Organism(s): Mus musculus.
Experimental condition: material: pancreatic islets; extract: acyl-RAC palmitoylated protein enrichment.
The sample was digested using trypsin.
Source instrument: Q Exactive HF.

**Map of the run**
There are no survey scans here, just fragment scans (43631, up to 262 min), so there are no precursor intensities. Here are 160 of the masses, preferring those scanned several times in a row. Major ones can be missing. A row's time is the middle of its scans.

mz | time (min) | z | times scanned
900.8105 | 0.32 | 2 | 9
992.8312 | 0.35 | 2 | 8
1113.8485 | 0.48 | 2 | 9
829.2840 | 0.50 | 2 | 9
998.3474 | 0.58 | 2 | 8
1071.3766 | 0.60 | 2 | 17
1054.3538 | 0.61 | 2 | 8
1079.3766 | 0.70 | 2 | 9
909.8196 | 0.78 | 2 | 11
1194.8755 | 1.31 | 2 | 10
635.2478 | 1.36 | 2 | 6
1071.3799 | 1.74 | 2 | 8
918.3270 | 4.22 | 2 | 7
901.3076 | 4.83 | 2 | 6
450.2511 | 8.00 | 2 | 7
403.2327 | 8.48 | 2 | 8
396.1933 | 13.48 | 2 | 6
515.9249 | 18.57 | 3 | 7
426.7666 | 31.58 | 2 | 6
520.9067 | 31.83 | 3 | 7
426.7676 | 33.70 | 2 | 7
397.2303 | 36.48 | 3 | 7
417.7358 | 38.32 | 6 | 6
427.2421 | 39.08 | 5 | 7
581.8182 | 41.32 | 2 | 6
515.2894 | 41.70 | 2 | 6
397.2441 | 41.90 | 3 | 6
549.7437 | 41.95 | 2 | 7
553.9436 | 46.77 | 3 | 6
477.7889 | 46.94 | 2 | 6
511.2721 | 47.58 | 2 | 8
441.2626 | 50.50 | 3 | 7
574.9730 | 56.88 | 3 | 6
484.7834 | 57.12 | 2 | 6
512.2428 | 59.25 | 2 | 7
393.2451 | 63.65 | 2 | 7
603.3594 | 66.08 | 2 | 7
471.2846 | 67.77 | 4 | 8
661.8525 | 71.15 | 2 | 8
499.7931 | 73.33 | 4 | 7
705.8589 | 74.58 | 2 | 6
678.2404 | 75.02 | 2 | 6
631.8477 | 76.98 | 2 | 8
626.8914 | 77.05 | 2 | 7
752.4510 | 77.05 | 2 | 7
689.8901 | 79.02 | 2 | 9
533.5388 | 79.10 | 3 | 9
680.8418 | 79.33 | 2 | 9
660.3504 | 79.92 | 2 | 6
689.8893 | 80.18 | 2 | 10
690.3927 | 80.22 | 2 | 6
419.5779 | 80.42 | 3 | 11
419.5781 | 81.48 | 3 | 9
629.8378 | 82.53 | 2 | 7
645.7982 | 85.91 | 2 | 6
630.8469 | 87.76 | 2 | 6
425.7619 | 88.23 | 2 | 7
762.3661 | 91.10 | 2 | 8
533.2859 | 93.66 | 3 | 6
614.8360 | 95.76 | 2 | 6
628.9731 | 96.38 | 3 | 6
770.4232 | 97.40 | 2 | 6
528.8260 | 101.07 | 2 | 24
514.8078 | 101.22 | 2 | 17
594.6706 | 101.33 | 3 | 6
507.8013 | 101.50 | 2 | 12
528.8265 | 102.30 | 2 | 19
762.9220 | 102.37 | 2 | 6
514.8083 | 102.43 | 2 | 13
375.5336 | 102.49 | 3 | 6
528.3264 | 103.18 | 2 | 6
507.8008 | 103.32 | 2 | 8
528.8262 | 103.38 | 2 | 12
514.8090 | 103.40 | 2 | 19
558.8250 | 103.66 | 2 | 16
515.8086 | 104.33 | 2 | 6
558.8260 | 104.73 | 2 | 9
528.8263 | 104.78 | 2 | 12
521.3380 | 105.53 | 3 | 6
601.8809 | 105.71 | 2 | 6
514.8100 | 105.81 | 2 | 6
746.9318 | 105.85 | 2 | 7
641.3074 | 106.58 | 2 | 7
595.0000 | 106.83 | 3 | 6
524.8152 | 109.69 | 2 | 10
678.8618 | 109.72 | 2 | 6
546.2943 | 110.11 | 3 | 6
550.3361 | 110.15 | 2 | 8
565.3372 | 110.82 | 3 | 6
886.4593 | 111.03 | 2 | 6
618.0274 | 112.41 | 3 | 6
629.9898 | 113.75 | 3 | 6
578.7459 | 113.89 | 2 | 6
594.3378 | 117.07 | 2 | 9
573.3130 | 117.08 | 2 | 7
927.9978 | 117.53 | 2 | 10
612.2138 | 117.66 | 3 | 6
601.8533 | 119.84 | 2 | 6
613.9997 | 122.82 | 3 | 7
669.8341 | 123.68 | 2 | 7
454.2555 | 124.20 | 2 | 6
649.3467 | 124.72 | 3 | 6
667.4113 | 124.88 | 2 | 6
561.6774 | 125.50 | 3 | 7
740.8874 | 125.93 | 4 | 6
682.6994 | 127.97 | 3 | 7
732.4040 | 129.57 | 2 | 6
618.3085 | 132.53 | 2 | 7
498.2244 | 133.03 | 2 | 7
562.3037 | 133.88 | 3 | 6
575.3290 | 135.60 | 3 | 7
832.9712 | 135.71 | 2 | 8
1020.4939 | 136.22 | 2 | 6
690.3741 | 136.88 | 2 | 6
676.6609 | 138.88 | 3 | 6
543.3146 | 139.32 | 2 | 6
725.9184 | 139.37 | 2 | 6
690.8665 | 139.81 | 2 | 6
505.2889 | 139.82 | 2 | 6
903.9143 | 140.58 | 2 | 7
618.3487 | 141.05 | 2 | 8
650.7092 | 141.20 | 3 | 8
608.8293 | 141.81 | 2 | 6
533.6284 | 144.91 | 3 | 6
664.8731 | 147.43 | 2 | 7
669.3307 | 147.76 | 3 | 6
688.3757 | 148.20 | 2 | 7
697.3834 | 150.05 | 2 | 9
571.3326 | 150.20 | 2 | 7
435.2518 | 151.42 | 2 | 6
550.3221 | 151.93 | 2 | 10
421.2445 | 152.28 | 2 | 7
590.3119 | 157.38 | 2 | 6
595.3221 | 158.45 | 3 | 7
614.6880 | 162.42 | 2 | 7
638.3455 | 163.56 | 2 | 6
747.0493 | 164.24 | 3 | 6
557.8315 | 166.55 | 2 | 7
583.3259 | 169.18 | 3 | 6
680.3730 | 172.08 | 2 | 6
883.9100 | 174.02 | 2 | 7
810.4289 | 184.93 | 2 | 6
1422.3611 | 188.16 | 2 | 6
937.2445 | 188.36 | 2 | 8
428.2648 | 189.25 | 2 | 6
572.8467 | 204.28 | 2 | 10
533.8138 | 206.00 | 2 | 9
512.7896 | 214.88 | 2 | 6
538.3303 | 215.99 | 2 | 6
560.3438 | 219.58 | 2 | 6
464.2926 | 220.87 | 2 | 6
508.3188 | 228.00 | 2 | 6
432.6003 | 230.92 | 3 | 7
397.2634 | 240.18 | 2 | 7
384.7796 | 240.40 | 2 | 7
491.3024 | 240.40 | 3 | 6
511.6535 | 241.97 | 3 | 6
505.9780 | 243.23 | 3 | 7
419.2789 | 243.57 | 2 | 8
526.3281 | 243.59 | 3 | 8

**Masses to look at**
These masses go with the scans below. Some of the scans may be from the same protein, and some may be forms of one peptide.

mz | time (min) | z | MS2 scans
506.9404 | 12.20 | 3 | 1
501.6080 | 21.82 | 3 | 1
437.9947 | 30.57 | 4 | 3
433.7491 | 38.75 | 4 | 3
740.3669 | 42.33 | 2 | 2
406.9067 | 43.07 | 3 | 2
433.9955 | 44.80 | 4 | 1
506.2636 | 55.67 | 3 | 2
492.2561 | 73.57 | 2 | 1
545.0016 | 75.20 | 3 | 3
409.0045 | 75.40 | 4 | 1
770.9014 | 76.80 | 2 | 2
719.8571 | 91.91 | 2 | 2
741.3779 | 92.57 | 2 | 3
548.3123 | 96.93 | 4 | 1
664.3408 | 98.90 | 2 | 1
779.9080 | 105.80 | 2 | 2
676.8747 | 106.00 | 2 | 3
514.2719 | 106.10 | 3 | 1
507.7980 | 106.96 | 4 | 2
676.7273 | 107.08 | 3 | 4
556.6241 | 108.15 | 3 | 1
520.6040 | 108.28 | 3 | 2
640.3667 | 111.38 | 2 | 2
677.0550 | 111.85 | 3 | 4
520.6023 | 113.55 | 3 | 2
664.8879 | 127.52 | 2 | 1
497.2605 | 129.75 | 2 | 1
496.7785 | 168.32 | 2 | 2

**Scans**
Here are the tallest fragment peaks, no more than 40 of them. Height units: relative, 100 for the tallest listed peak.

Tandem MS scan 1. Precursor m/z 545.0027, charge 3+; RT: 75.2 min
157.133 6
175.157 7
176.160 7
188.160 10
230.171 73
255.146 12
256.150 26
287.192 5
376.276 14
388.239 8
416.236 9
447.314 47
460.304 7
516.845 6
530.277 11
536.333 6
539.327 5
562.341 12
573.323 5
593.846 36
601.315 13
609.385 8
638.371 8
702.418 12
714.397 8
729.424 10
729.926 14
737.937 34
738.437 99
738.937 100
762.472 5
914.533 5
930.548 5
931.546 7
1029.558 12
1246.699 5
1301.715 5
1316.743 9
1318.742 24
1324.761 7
What it could be:
- [+229.1629]-GENALK[+229.1629]DAK[+229.1629], 99%
Interpreted peaks:
intact tag 230.171
b1 287.192
y1 376.276
a2 388.239
b2 416.236
y2 447.314
y4++ 460.304
y5++ 516.845
b3 530.277
b6++ 536.333
precursor-NH3+++ 539.327
y3 562.341
a4 573.323
b7++ 593.846
b4 601.315
y7++ 609.385
b5 714.397

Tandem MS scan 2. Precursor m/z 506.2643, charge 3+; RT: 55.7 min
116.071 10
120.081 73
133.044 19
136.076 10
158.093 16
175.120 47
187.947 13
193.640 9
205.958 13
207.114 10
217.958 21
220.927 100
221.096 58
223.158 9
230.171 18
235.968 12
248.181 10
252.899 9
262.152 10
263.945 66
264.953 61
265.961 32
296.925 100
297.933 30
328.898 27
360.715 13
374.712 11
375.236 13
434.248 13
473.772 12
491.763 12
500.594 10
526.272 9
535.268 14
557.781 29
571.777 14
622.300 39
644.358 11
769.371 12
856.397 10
What it could be:
- [+229.1629]-RSTSSFSC[+57.0215]LSR, 99%
Interpreted peaks:
imm(F) 120.081
imm(C(cam)) 133.044
y1-NH3 158.093
y1 175.120
b1++ 193.640
intact tag 230.171
y2 262.152
b5++ 374.712
y3 375.236
b7++ 491.763
precursor-NH3+++ 500.594
y4 535.268
b8++ 571.777
y5 622.300
b4-NH3 644.358
y6 769.371
y7 856.397

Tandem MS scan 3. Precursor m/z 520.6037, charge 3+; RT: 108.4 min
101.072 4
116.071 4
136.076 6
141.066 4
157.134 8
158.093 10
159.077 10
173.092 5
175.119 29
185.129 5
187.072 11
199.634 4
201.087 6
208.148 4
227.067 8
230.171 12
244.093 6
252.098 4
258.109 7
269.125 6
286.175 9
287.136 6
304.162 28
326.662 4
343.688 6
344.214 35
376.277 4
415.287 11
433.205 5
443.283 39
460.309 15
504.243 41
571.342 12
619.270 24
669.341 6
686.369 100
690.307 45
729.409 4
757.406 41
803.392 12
What it could be:
- [+229.1629]-NVQDAIADAEQ[+0.9840]R, 99%
Interpreted peaks:
imm(Q) 101.072
internal AI-CO 157.134
y1-NH3 158.093
internal DA-CO 159.077
internal AE-CO 173.092
y1 175.119
internal AI 185.129
internal DA 187.072
internal AE 201.087
intact tag 230.171
internal QD 244.093
internal ADA 258.109
y2-NH3 287.136
y2 304.162
b1 344.214
a2 415.287
y3 433.205
b2 443.283
y4 504.243
b3 571.342
y5 619.270
b4-NH3 669.341
b4 686.369
y6 690.307
a5 729.409
b5 757.406
y7 803.392

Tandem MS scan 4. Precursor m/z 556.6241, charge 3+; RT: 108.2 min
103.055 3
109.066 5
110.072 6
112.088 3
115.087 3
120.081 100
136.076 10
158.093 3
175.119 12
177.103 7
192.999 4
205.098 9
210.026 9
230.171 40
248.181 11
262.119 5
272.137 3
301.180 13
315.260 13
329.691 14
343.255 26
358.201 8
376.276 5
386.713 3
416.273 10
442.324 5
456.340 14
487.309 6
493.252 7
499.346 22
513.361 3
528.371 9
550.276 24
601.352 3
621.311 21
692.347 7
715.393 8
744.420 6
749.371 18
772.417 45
What it could be:
- [+229.1629]-SVAGGGGGFGAAGGFGGR, 99%
Interpreted peaks:
imm(R-NH3) 112.088
imm(F) 120.081
y1-NH3 158.093
y1 175.119
internal GF-CO 177.103
internal GF 205.098
intact tag 230.171
internal GGF 262.119
y3-NH3 272.137
b2 416.273
b3 487.309
y5 493.252
y6 550.276
b5 601.352
y7 621.311
y8 692.347
b7 715.393
a8 744.420
y9 749.371
b8 772.417

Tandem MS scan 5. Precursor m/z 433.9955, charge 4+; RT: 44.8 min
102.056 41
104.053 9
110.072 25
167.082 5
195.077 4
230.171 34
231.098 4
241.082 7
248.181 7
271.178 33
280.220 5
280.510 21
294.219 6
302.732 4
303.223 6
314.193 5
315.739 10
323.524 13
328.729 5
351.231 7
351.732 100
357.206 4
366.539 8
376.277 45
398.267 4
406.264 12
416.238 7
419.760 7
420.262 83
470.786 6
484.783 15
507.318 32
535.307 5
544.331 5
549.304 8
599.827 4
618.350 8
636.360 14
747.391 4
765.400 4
What it could be:
- [+229.1629]-K[+229.1629]N[+0.9840]HEEEMK[+229.1629], 99%
Interpreted peaks:
imm(E) 102.056
imm(M) 104.053
imm(H) 110.072
intact tag 230.171
b3+++ 280.510
b1++ 294.219
b4+++ 323.524
b2++ 351.732
b5+++ 366.539
y1 376.277
b3++ 420.262
b4++ 484.783
y2 507.318
b5++ 549.304
y3-H2O 618.350
y3 636.360
y4-H2O 747.391
y4 765.400

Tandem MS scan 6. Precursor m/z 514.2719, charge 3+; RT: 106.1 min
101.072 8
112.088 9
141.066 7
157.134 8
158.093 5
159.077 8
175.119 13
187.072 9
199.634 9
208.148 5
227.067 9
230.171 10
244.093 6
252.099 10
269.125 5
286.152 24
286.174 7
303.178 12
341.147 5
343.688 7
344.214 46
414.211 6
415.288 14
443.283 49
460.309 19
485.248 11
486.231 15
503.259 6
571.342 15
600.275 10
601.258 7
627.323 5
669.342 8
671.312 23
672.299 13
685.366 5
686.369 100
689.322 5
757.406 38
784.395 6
What it could be: none found

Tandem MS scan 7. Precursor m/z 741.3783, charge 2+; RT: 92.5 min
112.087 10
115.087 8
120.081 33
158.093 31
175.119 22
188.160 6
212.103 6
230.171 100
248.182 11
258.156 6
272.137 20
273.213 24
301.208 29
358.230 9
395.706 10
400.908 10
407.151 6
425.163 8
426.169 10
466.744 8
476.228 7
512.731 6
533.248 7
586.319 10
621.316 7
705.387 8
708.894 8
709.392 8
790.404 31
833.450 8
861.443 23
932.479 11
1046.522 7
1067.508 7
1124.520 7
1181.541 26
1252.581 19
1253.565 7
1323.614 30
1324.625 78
Relative to scan 4, the neutral mass is about 186.11 Da lighter. The peaks in common include scan 4's y1 and y7. Shifted by that mass: scan 4's b3 to 301.208 (b1 here), b8 to 586.319 (b6 here).
What it could be:
- [+229.1629]-AGGGGGFGAAGGFGGR, 99%
Interpreted peaks:
imm(R-NH3) 112.087
imm(F) 120.081
y1-NH3 158.093
y1 175.119
intact tag 230.171
y3-NH3 272.137
a1 273.213
b1 301.208
b2 358.230
y5-NH3 476.228
y6-NH3 533.248
b6 586.319
y7 621.316
b8 790.404
a9 833.450
b9 861.443
b10 932.479
b12 1046.522
y13 1067.508
y14 1124.520
y15 1181.541

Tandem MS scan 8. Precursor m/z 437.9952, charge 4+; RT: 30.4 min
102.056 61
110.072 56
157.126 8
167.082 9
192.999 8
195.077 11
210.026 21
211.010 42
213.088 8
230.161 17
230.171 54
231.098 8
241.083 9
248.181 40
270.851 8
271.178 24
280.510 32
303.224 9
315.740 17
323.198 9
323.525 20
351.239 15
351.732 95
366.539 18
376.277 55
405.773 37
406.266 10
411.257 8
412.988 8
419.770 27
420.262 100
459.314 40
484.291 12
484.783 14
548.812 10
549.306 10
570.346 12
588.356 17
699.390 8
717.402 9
Against scan 5, this peptide measures about 16.00 Da heavier. The peaks in common include scan 5's b2++, b3++, b3+++, b4++, b4+++, b5++, b5+++ and y1.
What it could be:
- [+229.1629]-K[+229.1629]N[+0.9840]HEEEM[+15.9949]K[+229.1629], 60%
- [+229.1629]-K[+229.1629]NHEEEM[+15.9949]K[+229.1629] with an M+1 precursor, 30%
Either deamidation, or the instrument picked a heavier isotope.
Interpreted peaks for the first candidate:
imm(E) 102.056
imm(H) 110.072
intact tag 230.171
b3+++ 280.510
b4+++ 323.525
b2++ 351.732
b5+++ 366.539
y1 376.277
b3-H2O++ 411.257
b3++ 420.262
y2-CH4SO 459.314
b4++ 484.783
b5++ 549.306
y3-CH4SO 588.356
y4-CH4SO 717.402

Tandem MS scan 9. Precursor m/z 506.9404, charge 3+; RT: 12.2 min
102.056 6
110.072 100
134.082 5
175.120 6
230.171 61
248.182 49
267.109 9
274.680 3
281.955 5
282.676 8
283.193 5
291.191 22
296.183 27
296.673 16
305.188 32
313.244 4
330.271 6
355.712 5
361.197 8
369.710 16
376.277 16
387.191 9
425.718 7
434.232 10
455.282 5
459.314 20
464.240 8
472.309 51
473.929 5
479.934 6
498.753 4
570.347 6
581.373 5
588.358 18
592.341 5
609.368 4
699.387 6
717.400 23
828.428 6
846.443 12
What it could be:
- K[+229.1629]NHEEEM[+15.9949]K[+229.1629], 70%
- [+229.1629]-KNHEEEM[+15.9949]K[+229.1629], 15%
Localization is not certain.
Interpreted peaks for the first candidate:
imm(E) 102.056
imm(H) 110.072
intact tag 230.171
internal HE 267.109
b3-H2O++ 296.183
b3-NH3++ 296.673
b3++ 305.188
a1 330.271
b4-NH3++ 361.197
b4++ 369.710
y1 376.277
b5-NH3++ 425.718
b5++ 434.232
b2-NH3 455.282
y2-CH4SO 459.314
b2 472.309
b6++ 498.753
a3 581.373
y3-CH4SO 588.358
b3-NH3 592.341
b3 609.368
y4-CH4SO 717.400
y5-CH4SO 846.443

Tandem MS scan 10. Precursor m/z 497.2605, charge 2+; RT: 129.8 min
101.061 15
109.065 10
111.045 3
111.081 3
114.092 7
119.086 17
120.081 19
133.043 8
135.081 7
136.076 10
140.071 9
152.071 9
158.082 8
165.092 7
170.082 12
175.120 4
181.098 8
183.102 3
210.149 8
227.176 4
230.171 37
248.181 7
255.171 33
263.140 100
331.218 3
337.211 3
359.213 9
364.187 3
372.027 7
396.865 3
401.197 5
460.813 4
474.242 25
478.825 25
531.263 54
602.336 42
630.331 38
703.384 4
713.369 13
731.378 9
What it could be:
- [+229.1629]-EDGVTPF, 95%
Interpreted peaks:
imm(F) 120.081
intact tag 230.171
y2 263.140
a1 331.218
b1 359.213
y3 364.187
b2 474.242
b3 531.263
a4 602.336
b4 630.331
a5 703.384
b5-H2O 713.369
b5 731.378

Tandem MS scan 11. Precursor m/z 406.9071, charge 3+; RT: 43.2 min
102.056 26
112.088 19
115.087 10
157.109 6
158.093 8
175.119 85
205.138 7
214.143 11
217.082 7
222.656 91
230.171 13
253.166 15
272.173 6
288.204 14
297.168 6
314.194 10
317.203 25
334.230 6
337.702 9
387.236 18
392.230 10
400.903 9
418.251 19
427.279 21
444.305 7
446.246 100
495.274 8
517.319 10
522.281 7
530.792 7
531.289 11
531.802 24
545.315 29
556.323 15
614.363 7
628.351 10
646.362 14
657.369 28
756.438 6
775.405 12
What it could be:
- [+229.1629]-SEVTELRR, 99%
Interpreted peaks:
imm(E) 102.056
imm(R-NH3) 112.088
y1-H2O 157.109
y1-NH3 158.093
y1 175.119
y3-NH3++ 214.143
y3++ 222.656
intact tag 230.171
y2-NH3 314.194
b1 317.203
y5++ 337.702
y6++ 387.236
precursor-H2O+++ 400.903
a2 418.251
y3-NH3 427.279
y3 444.305
b2 446.246
a3 517.319
b3 545.315
y4-NH3 556.323
b4-H2O 628.351
b4 646.362
y5-NH3 657.369
y6-NH3 756.438
b5 775.405

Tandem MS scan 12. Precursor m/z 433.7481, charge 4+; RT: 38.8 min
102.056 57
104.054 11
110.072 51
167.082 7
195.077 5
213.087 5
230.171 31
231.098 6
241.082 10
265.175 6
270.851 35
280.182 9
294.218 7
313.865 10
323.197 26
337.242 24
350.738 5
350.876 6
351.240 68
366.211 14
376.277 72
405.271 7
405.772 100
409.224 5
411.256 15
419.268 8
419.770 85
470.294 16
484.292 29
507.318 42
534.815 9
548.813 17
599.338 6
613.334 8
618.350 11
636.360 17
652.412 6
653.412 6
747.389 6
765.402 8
Compared with scan 5, the neutral mass is about 0.99 Da lighter. Recurring here: that scan's b1++, y1, y2, y3 and y4. Moved by the same mass, divided by the ion's charge: scan 5's b2++ to 351.240, b3++ to 419.770, b3+++ to 280.182, b4++ to 484.292, b4+++ to 323.197.
What it could be:
- [+229.1629]-K[+229.1629]NHEEEMK[+229.1629], 99%
Interpreted peaks:
imm(E) 102.056
imm(M) 104.054
imm(H) 110.072
intact tag 230.171
b3+++ 280.182
b1++ 294.218
b4+++ 323.197
b2++ 351.240
b5+++ 366.211
y1 376.277
b6+++ 409.224
b3-NH3++ 411.256
b3++ 419.770
b4++ 484.292
y2 507.318
b5++ 548.813
b6++ 613.334
y3-H2O 618.350
y3 636.360
y4-H2O 747.389
y4 765.402

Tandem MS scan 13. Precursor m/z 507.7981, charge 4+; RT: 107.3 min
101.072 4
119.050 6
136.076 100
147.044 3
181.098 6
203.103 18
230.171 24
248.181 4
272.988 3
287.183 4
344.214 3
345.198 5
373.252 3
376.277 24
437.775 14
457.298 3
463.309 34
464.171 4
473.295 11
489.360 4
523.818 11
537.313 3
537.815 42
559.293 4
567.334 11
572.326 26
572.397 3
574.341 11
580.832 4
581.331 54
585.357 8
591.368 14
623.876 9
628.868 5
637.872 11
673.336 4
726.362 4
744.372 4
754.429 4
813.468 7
What it could be:
- [+229.1629]-SK[+229.1629]AEAESLYQSK[+229.1629], 99%
Interpreted peaks:
imm(Q) 101.072
imm(Y) 136.076
intact tag 230.171
y3-H2O++ 287.183
b3++ 373.252
y1 376.277
b4++ 437.775
y2 463.309
b5++ 473.295
b6++ 537.815
b7-H2O++ 572.326
y3-NH3 574.341
b7++ 581.331
y3 591.368
b8-H2O++ 628.868
b8++ 637.872
y4 754.429

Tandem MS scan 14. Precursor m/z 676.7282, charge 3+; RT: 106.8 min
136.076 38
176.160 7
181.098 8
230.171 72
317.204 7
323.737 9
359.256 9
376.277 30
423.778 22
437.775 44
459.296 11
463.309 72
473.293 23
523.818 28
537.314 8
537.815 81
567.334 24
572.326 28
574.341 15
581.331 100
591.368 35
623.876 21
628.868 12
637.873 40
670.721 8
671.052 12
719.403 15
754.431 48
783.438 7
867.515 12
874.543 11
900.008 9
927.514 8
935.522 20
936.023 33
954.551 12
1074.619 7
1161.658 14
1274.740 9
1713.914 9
Same neutral mass as scan 13, in a different charge state. The peaks in common include that scan's b5++, b6++, b7++, b8++, y1, y2, y3 and y4.
What it could be:
- [+229.1629]-SK[+229.1629]AEAESLYQSK[+229.1629], 99%
Interpreted peaks:
imm(Y) 136.076
intact tag 230.171
b1 317.204
y1 376.277
b4++ 437.775
y2 463.309
b5++ 473.293
b6++ 537.815
b7-H2O++ 572.326
y3-NH3 574.341
b7++ 581.331
y3 591.368
b8-H2O++ 628.868
b8++ 637.873
precursor-H2O+++ 670.721
precursor-NH3+++ 671.052
b9++ 719.403
y4 754.431
b10++ 783.438
y5 867.515
b4 874.543
y6 954.551
b6 1074.619
b7 1161.658
b8 1274.740

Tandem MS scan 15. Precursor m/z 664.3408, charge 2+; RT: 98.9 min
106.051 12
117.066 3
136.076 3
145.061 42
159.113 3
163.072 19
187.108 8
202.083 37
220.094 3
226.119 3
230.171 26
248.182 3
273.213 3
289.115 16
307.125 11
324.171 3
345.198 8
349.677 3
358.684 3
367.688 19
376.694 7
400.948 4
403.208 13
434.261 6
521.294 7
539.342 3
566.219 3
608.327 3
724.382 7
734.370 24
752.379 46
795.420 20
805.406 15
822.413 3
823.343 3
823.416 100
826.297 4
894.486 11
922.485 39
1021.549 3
What it could be:
- [+229.1629]-GFSSGSAVVSGGS, 99%
Interpreted peaks:
y1 106.051
y2-H2O 145.061
internal VS-CO 159.113
y2 163.072
internal VS 187.108
y3-H2O 202.083
y3 220.094
intact tag 230.171
y4-H2O 289.115
y4 307.125
b2 434.261
b3 521.294
b4 608.327
a6 724.382
b6-H2O 734.370
b6 752.379
a7 795.420
b7-H2O 805.406
b7 823.416
a8 894.486
b8 922.485
b9 1021.549

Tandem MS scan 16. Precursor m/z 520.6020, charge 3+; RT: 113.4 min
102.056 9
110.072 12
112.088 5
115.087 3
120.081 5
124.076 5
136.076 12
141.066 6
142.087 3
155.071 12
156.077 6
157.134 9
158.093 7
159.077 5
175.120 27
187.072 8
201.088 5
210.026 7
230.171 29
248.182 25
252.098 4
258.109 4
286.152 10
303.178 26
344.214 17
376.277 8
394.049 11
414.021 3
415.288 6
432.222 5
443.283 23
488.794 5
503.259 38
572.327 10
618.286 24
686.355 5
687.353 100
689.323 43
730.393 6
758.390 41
Same precursor as scan 3, but 5 min later. A modification may sit on another residue here, which would move the fragments between the two sites. Recurring here: that scan's b1, b2 and y1.
What it could be:
- [+229.1629]-NVQ[+0.9840]DAIADAEQR, 99%
Interpreted peaks:
imm(E) 102.056
imm(R-NH3) 112.088
y1-NH3 158.093
internal DA-CO 159.077
y1 175.120
internal DA 187.072
internal AE 201.088
intact tag 230.171
internal EQ 258.109
y2-NH3 286.152
y2 303.178
b1 344.214
a2 415.288
y3 432.222
b2 443.283
y4 503.259
b3 572.327
y5 618.286
b4 687.353
y6 689.323
a5 730.393
b5 758.390

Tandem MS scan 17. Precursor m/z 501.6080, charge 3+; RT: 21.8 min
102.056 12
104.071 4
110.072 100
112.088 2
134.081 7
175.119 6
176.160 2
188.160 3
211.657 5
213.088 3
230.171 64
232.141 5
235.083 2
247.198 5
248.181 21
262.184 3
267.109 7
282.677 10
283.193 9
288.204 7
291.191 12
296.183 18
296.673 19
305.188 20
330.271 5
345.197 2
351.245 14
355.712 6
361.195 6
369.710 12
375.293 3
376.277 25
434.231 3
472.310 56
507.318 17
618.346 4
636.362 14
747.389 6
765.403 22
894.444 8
Relative to scan 12, the neutral mass is about 229.16 Da lighter. Recurring here: scan 12's y1, y2, y3 and y4. Moved by the same mass, divided by the ion's charge: that scan's b3++ to 305.188, b4++ to 369.710, b5++ to 434.231.
What it could be:
- K[+229.1629]NHEEEMK[+229.1629], 65%
- [+229.1629]-KNHEEEMK[+229.1629], 30%
Localization is not certain.
Interpreted peaks for the first candidate:
imm(E) 102.056
imm(H) 110.072
intact tag 230.171
internal HE 267.109
b3-H2O++ 296.183
b3-NH3++ 296.673
b3++ 305.188
a1 330.271
b4-NH3++ 361.195
b4++ 369.710
y1 376.277
b5++ 434.231
b2 472.310
y2 507.318
y3-H2O 618.346
y3 636.362
y4-H2O 747.389
y4 765.403
y5 894.444

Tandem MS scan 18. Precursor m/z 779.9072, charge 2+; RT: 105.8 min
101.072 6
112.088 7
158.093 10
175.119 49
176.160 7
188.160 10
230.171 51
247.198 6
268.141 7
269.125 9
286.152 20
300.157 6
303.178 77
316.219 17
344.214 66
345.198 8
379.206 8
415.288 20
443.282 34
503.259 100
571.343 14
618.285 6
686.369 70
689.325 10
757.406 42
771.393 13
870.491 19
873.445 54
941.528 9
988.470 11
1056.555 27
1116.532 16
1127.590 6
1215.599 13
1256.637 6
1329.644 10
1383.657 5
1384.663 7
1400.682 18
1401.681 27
Compared with scan 16, this peptide measures about 0.98 Da lighter. Shared peaks include that scan's b1, b2, y1, y2, y4, y5 and y6. Shifted by that mass: scan 16's b3 to 571.343, b4 to 686.369, b5 to 757.406.
What it could be:
- [+229.1629]-NVQDAIADAEQR, 99%
Interpreted peaks:
imm(Q) 101.072
imm(R-NH3) 112.088
y1-NH3 158.093
y1 175.119
intact tag 230.171
y2-NH3 286.152
internal DAI 300.157
y2 303.178
a1 316.219
b1 344.214
a2 415.288
b2 443.282
y4 503.259
b3 571.343
y5 618.285
b4 686.369
y6 689.325
b5 757.406
precursor-NH3++ 771.393
b6 870.491
y8 873.445
b7 941.528
y9 988.470
b8 1056.555
y10 1116.532
b9 1127.590
y11 1215.599
b10 1256.637

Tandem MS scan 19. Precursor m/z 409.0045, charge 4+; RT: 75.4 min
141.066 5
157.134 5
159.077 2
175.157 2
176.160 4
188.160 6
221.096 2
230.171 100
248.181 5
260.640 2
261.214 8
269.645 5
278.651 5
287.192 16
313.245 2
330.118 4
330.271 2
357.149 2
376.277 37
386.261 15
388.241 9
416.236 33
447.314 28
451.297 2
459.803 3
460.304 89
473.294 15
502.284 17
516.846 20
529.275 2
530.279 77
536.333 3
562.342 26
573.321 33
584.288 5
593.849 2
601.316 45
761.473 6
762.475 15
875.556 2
The same neutral mass as scan 1, at another charge and at about the same time. Recurring here: scan 1's b4, b6++, b7++, y1, y2, y3, y4++ and y5++.
What it could be:
- [+229.1629]-GENALK[+229.1629]DAK[+229.1629], 99%
Interpreted peaks:
intact tag 230.171
b1 287.192
y1 376.277
a2 388.241
b2 416.236
y2 447.314
y4-H2O++ 451.297
y4++ 460.304
internal K[+229.1629]D 473.294
a3 502.284
y5++ 516.846
b3 530.279
b6++ 536.333
y3 562.342
a4 573.321
b4-NH3 584.288
b7++ 593.849
b4 601.316

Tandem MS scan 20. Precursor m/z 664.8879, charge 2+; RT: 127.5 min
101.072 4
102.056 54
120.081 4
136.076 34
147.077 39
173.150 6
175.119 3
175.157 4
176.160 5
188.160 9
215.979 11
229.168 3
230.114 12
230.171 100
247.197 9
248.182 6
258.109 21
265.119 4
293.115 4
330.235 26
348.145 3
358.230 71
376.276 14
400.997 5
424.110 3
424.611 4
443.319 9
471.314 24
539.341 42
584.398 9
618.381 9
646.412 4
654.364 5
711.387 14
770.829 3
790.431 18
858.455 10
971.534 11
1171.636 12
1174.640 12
What it could be:
- [+229.1629]-QIFGDYK[+229.1629], 99%
Interpreted peaks:
imm(Q) 101.072
imm(F) 120.081
imm(Y) 136.076
intact tag 230.171
a1 330.235
b1 358.230
y1 376.276
a2 443.319
b2 471.314
y2 539.341
b3 618.381
y3 654.364
y4 711.387
b5 790.431
y5 858.455
y6 971.534

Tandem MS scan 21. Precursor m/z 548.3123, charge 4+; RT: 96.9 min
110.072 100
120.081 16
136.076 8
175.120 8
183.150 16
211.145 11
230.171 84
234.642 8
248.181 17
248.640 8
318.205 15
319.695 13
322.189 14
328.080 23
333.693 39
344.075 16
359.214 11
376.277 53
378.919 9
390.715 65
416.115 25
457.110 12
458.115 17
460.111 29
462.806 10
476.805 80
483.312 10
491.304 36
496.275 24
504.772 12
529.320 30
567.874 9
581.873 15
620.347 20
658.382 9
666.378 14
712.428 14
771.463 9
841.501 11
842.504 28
What it could be:
- [+229.1629]-EHVK[+229.1629]PLFNM[+15.9949]EDK[+229.1629], 99%
Interpreted peaks:
imm(H) 110.072
imm(F) 120.081
internal PL-CO 183.150
internal PL 211.145
intact tag 230.171
b2++ 248.640
b4+++ 318.205
b1 359.214
y1 376.277
b4++ 476.805
y2 491.304
b2 496.275
b6++ 581.873
y3 620.347
b8++ 712.428

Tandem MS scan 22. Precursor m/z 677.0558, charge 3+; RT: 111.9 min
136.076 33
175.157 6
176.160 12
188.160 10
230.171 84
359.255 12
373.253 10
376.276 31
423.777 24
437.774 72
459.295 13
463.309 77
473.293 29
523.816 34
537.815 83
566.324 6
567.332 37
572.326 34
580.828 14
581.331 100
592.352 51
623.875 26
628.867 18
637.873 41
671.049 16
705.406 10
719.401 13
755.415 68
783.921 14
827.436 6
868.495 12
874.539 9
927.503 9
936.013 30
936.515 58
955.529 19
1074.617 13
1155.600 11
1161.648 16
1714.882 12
Relative to scan 13, the neutral mass is about 0.98 Da heavier. Recurring here: that scan's b3++, b4++, b5++, b6++, b7++, b8++, y1 and y2. Moved by the same mass: scan 13's y3 to 592.352, y4 to 755.415.
What it could be:
- [+229.1629]-SK[+229.1629]AEAESLYQ[+0.9840]SK[+229.1629], 99%
Interpreted peaks:
imm(Y) 136.076
intact tag 230.171
b3++ 373.253
y1 376.276
b4++ 437.774
y2 463.309
b5++ 473.293
b6++ 537.815
b7-H2O++ 572.326
b7++ 581.331
y3 592.352
b8-H2O++ 628.867
b8++ 637.873
precursor-H2O+++ 671.049
b9++ 719.401
y4 755.415
b10++ 783.921
b11++ 827.436
y5 868.495
b4 874.539
y6 955.529
b6 1074.617
y8 1155.600
b7 1161.648

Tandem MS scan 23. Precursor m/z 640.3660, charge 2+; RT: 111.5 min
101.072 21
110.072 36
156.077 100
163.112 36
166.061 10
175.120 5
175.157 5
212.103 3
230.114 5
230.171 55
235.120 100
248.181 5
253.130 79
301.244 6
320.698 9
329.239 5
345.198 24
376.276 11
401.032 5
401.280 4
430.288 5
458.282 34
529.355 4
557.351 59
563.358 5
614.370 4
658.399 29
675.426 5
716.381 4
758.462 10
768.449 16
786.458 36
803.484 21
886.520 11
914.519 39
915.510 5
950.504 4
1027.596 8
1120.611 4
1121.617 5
What it could be:
- [+229.1629]-DLVTQQLPH, 99%
Interpreted peaks:
imm(Q) 101.072
imm(H) 110.072
y1 156.077
internal TQ-H2O 212.103
internal TQ 230.114
intact tag 230.171
y2-H2O 235.120
y2 253.130
b1 345.198
a2 430.288
b2 458.282
a3 529.355
b3 557.351
b4 658.399
a5 758.462
b5-H2O 768.449
b5 786.458
a6 886.520
b6 914.519
b7 1027.596

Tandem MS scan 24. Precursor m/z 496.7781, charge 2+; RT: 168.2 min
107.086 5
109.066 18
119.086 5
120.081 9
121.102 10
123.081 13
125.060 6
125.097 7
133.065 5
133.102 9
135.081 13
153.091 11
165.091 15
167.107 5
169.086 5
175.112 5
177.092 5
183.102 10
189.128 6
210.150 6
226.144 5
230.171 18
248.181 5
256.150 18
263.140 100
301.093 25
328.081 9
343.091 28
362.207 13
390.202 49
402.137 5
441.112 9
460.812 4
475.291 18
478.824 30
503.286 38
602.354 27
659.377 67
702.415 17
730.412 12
What it could be:
- [+229.1629]-C[+57.0215]LVGAPF, 90%
Interpreted peaks:
imm(F) 120.081
intact tag 230.171
y2 263.140
a1 362.207
b1 390.202
a2 475.291
b2 503.286
b3 602.354
b4 659.377
a5 702.415
b5 730.412

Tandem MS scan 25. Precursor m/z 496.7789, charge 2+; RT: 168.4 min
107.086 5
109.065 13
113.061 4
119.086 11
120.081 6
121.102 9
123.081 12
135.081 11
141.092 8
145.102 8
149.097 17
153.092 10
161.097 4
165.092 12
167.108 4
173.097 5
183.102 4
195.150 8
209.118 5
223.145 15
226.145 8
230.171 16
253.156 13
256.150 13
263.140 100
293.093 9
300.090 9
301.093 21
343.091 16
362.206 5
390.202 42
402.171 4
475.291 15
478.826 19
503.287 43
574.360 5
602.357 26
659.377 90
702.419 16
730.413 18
Same precursor as scan 24 and at about the same time. Shared peaks include that scan's b1, b2, b3, b4, b5 and y2.
What it could be:
- [+229.1629]-C[+57.0215]LVGAPF, 95%
Interpreted peaks:
imm(F) 120.081
intact tag 230.171
y2 263.140
a1 362.206
b1 390.202
a2 475.291
b2 503.287
a3 574.360
b3 602.357
b4 659.377
a5 702.419
b5 730.413

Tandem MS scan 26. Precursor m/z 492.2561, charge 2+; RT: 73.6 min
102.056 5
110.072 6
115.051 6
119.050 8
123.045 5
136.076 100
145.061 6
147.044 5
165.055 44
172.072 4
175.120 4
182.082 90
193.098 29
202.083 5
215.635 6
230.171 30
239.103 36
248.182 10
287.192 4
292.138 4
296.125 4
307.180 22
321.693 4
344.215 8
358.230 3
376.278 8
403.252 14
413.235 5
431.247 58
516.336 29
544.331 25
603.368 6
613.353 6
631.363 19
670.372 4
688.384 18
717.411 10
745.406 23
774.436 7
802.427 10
What it could be:
- [+229.1629]-GGSISGGGY, 99%
Interpreted peaks:
internal GG 115.051
imm(Y) 136.076
internal GS 145.061
internal GGG 172.072
y1 182.082
internal SGG 202.083
intact tag 230.171
y2 239.103
b1 287.192
y3 296.125
b2 344.215
a3 403.252
b3-H2O 413.235
b3 431.247
a4 516.336
b4 544.331
a5 603.368
b5-H2O 613.353
b5 631.363
b6-H2O 670.372
b6 688.384
a7 717.411
b7 745.406
a8 774.436
b8 802.427

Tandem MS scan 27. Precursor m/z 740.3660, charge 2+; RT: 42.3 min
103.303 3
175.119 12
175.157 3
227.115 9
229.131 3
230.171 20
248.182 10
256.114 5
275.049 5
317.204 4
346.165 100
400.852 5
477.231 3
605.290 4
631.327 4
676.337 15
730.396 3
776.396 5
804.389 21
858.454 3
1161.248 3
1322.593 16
What it could be:
- [+229.1629]-SC[+57.0215]QAQPTTMAR, 90%
Interpreted peaks:
y1 175.119
y2-NH3 229.131
intact tag 230.171
b1 317.204
b2 477.231
b3 605.290
b4 676.337
a5 776.396
b5 804.389

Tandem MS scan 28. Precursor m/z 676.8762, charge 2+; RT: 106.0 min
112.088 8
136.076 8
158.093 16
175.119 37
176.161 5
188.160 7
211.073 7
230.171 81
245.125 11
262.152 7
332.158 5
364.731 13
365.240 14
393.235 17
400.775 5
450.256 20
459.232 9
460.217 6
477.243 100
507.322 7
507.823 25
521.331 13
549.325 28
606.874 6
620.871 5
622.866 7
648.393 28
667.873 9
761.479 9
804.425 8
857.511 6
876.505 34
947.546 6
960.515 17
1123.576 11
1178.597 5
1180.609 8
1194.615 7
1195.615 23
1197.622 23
What it could be:
- [+229.1629]-YGVVLDAGSSR, 99%
Interpreted peaks:
imm(R-NH3) 112.088
imm(Y) 136.076
y1-NH3 158.093
y1 175.119
intact tag 230.171
y2-NH3 245.125
y2 262.152
y3-NH3 332.158
a1 365.240
b1 393.235
b2 450.256
y5-H2O 459.232
y5-NH3 460.217
y5 477.243
a3 521.331
b3 549.325
b4 648.393
precursor-H2O++ 667.873
b5 761.479
y8 804.425
b6 876.505
b7 947.546
y10 960.515

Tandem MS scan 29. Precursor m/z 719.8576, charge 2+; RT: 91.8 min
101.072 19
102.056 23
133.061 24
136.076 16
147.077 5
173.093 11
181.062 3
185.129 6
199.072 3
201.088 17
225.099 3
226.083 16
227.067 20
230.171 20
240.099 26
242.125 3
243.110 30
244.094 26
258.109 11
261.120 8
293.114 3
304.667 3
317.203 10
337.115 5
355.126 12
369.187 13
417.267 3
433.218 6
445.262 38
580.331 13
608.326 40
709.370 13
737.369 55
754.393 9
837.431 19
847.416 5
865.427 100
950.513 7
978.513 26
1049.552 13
What it could be:
- [+229.1629]-SQYEQLAEQN, 99%
Interpreted peaks:
imm(Q) 101.072
imm(E) 102.056
y1 133.061
imm(Y) 136.076
internal AE-CO 173.093
internal LA 185.129
internal AE 201.088
intact tag 230.171
internal EQ-H2O 240.099
y2-H2O 243.110
y2-NH3 244.094
internal EQ 258.109
y2 261.120
internal YE 293.114
b1 317.203
a2 417.267
b2 445.262
a3 580.331
b3 608.326
a4 709.370
b4 737.369
a5 837.431
b5-H2O 847.416
b5 865.427
a6 950.513
b6 978.513
b7 1049.552

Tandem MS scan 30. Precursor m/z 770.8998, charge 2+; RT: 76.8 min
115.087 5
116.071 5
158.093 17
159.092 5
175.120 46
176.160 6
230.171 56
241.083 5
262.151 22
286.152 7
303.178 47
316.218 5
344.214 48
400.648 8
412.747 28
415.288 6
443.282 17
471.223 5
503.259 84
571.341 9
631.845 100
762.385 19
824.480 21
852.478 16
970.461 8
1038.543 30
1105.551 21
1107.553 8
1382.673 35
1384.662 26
Compared with scan 18, the neutral mass is about 18.01 Da lighter. Shared peaks include scan 18's b1, b2, b3, y1, y2 and y4. Shifted by that mass: scan 18's b6 to 852.478, b8 to 1038.543, y9 to 970.461.
What it could be:
- [+229.1629]-NVQD[-18.0106]AIADAEQR, 85%
Interpreted peaks:
y1-NH3 158.093
y1 175.120
intact tag 230.171
y2-NH3 286.152
y2 303.178
a1 316.218
b1 344.214
a2 415.288
b2 443.282
y4 503.259
b3 571.341
precursor-NH3++ 762.385
a6 824.480
b6 852.478
y9 970.461
b8 1038.543

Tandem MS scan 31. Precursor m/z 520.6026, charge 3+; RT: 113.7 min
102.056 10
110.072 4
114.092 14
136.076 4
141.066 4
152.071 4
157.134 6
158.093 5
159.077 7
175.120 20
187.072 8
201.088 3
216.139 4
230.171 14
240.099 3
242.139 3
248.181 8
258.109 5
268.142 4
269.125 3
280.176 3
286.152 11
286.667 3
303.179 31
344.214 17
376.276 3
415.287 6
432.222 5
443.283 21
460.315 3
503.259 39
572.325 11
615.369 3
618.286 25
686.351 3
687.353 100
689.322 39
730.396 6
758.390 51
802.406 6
Same precursor as scan 16 and at about the same time. Shared peaks include scan 16's b4, b5, y1, y2, y3, y4, y5 and y6.
What it could be:
- [+229.1629]-NVQ[+0.9840]DAIADAEQR, 99%
Interpreted peaks:
imm(E) 102.056
y1-NH3 158.093
internal DA-CO 159.077
y1 175.120
internal DA 187.072
internal AE 201.088
intact tag 230.171
internal EQ-H2O 240.099
internal EQ 258.109
y2-NH3 286.152
y2 303.179
b1 344.214
a2 415.287
y3 432.222
b2 443.283
y4 503.259
b3 572.325
y5 618.286
b4 687.353
y6 689.322
a5 730.396
b5 758.390
y7 802.406

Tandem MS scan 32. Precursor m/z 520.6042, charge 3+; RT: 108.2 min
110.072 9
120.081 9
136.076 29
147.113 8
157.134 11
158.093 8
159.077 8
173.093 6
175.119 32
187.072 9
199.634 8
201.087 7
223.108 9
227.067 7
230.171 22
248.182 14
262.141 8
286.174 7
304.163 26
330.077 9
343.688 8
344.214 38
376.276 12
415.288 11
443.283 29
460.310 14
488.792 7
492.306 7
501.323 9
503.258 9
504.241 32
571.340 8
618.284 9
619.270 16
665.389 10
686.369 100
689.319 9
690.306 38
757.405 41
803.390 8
The same precursor as scan 3 and at about the same time. Shared peaks include that scan's b4, b5, y1, y2, y4, y5, y6 and y7.
What it could be:
- [+229.1629]-NVQDAIADAEQ[+0.9840]R, 99%
Interpreted peaks:
y1-NH3 158.093
internal DA-CO 159.077
internal AE-CO 173.093
y1 175.119
internal DA 187.072
internal AE 201.087
intact tag 230.171
y2 304.163
b1 344.214
a2 415.288
b2 443.283
y4 504.241
b3 571.340
y5 619.270
b4 686.369
y6 690.306
b5 757.405
y7 803.390

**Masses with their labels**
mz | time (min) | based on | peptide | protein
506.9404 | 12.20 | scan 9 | K[+229.1629]NHEEEM[+15.9949]K[+229.1629] (uncertain) | -
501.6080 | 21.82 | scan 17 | K[+229.1629]NHEEEMK[+229.1629] (site uncertain) | -
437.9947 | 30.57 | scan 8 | [+229.1629]-K[+229.1629]N[+0.9840]HEEEM[+15.9949]K[+229.1629] (uncertain) | -
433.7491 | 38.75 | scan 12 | [+229.1629]-K[+229.1629]NHEEEMK[+229.1629] | -
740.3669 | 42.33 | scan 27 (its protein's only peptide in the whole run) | [+229.1629]-SC[+57.0215]QAQPTTMAR | CSN3 of Bos taurus, a contaminant (rests on one peptide)
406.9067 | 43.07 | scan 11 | [+229.1629]-SEVTELRR | -
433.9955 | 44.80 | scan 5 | [+229.1629]-K[+229.1629]N[+0.9840]HEEEMK[+229.1629] | -
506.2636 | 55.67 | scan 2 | [+229.1629]-RSTSSFSC[+57.0215]LSR | -
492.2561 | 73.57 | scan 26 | [+229.1629]-GGSISGGGY | -
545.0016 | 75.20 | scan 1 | [+229.1629]-GENALK[+229.1629]DAK[+229.1629] | -
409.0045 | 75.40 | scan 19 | [+229.1629]-GENALK[+229.1629]DAK[+229.1629] | -
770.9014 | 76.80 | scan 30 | [+229.1629]-NVQD[-18.0106]AIADAEQR | -
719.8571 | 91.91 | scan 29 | [+229.1629]-SQYEQLAEQN | -
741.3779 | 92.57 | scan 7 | [+229.1629]-AGGGGGFGAAGGFGGR | -
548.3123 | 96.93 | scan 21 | [+229.1629]-EHVK[+229.1629]PLFNM[+15.9949]EDK[+229.1629] | -
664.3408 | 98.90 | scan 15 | [+229.1629]-GFSSGSAVVSGGS | -
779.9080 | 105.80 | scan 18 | [+229.1629]-NVQDAIADAEQR | -
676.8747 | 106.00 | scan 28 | [+229.1629]-YGVVLDAGSSR | Entpd3
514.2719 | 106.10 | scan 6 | unknown | -
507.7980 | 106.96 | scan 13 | [+229.1629]-SK[+229.1629]AEAESLYQSK[+229.1629] | -
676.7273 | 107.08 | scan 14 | [+229.1629]-SK[+229.1629]AEAESLYQSK[+229.1629] | -
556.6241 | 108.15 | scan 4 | [+229.1629]-SVAGGGGGFGAAGGFGGR | -
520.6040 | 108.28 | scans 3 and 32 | [+229.1629]-NVQDAIADAEQ[+0.9840]R | -
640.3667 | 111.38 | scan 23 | [+229.1629]-DLVTQQLPH | -
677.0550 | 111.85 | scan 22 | [+229.1629]-SK[+229.1629]AEAESLYQ[+0.9840]SK[+229.1629] | -
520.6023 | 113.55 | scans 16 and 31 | [+229.1629]-NVQ[+0.9840]DAIADAEQR | -
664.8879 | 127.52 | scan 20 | [+229.1629]-QIFGDYK[+229.1629] | Plp1
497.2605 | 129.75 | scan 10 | [+229.1629]-EDGVTPF | Tpt1
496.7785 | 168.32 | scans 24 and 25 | [+229.1629]-C[+57.0215]LVGAPF | Plp1

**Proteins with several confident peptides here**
- Scans 20, 24 and 25: 2 peptides of Myelin proteolipid protein (Plp1, P60202). These scans cover residues 10-16 and 99-105 of its 277 residues.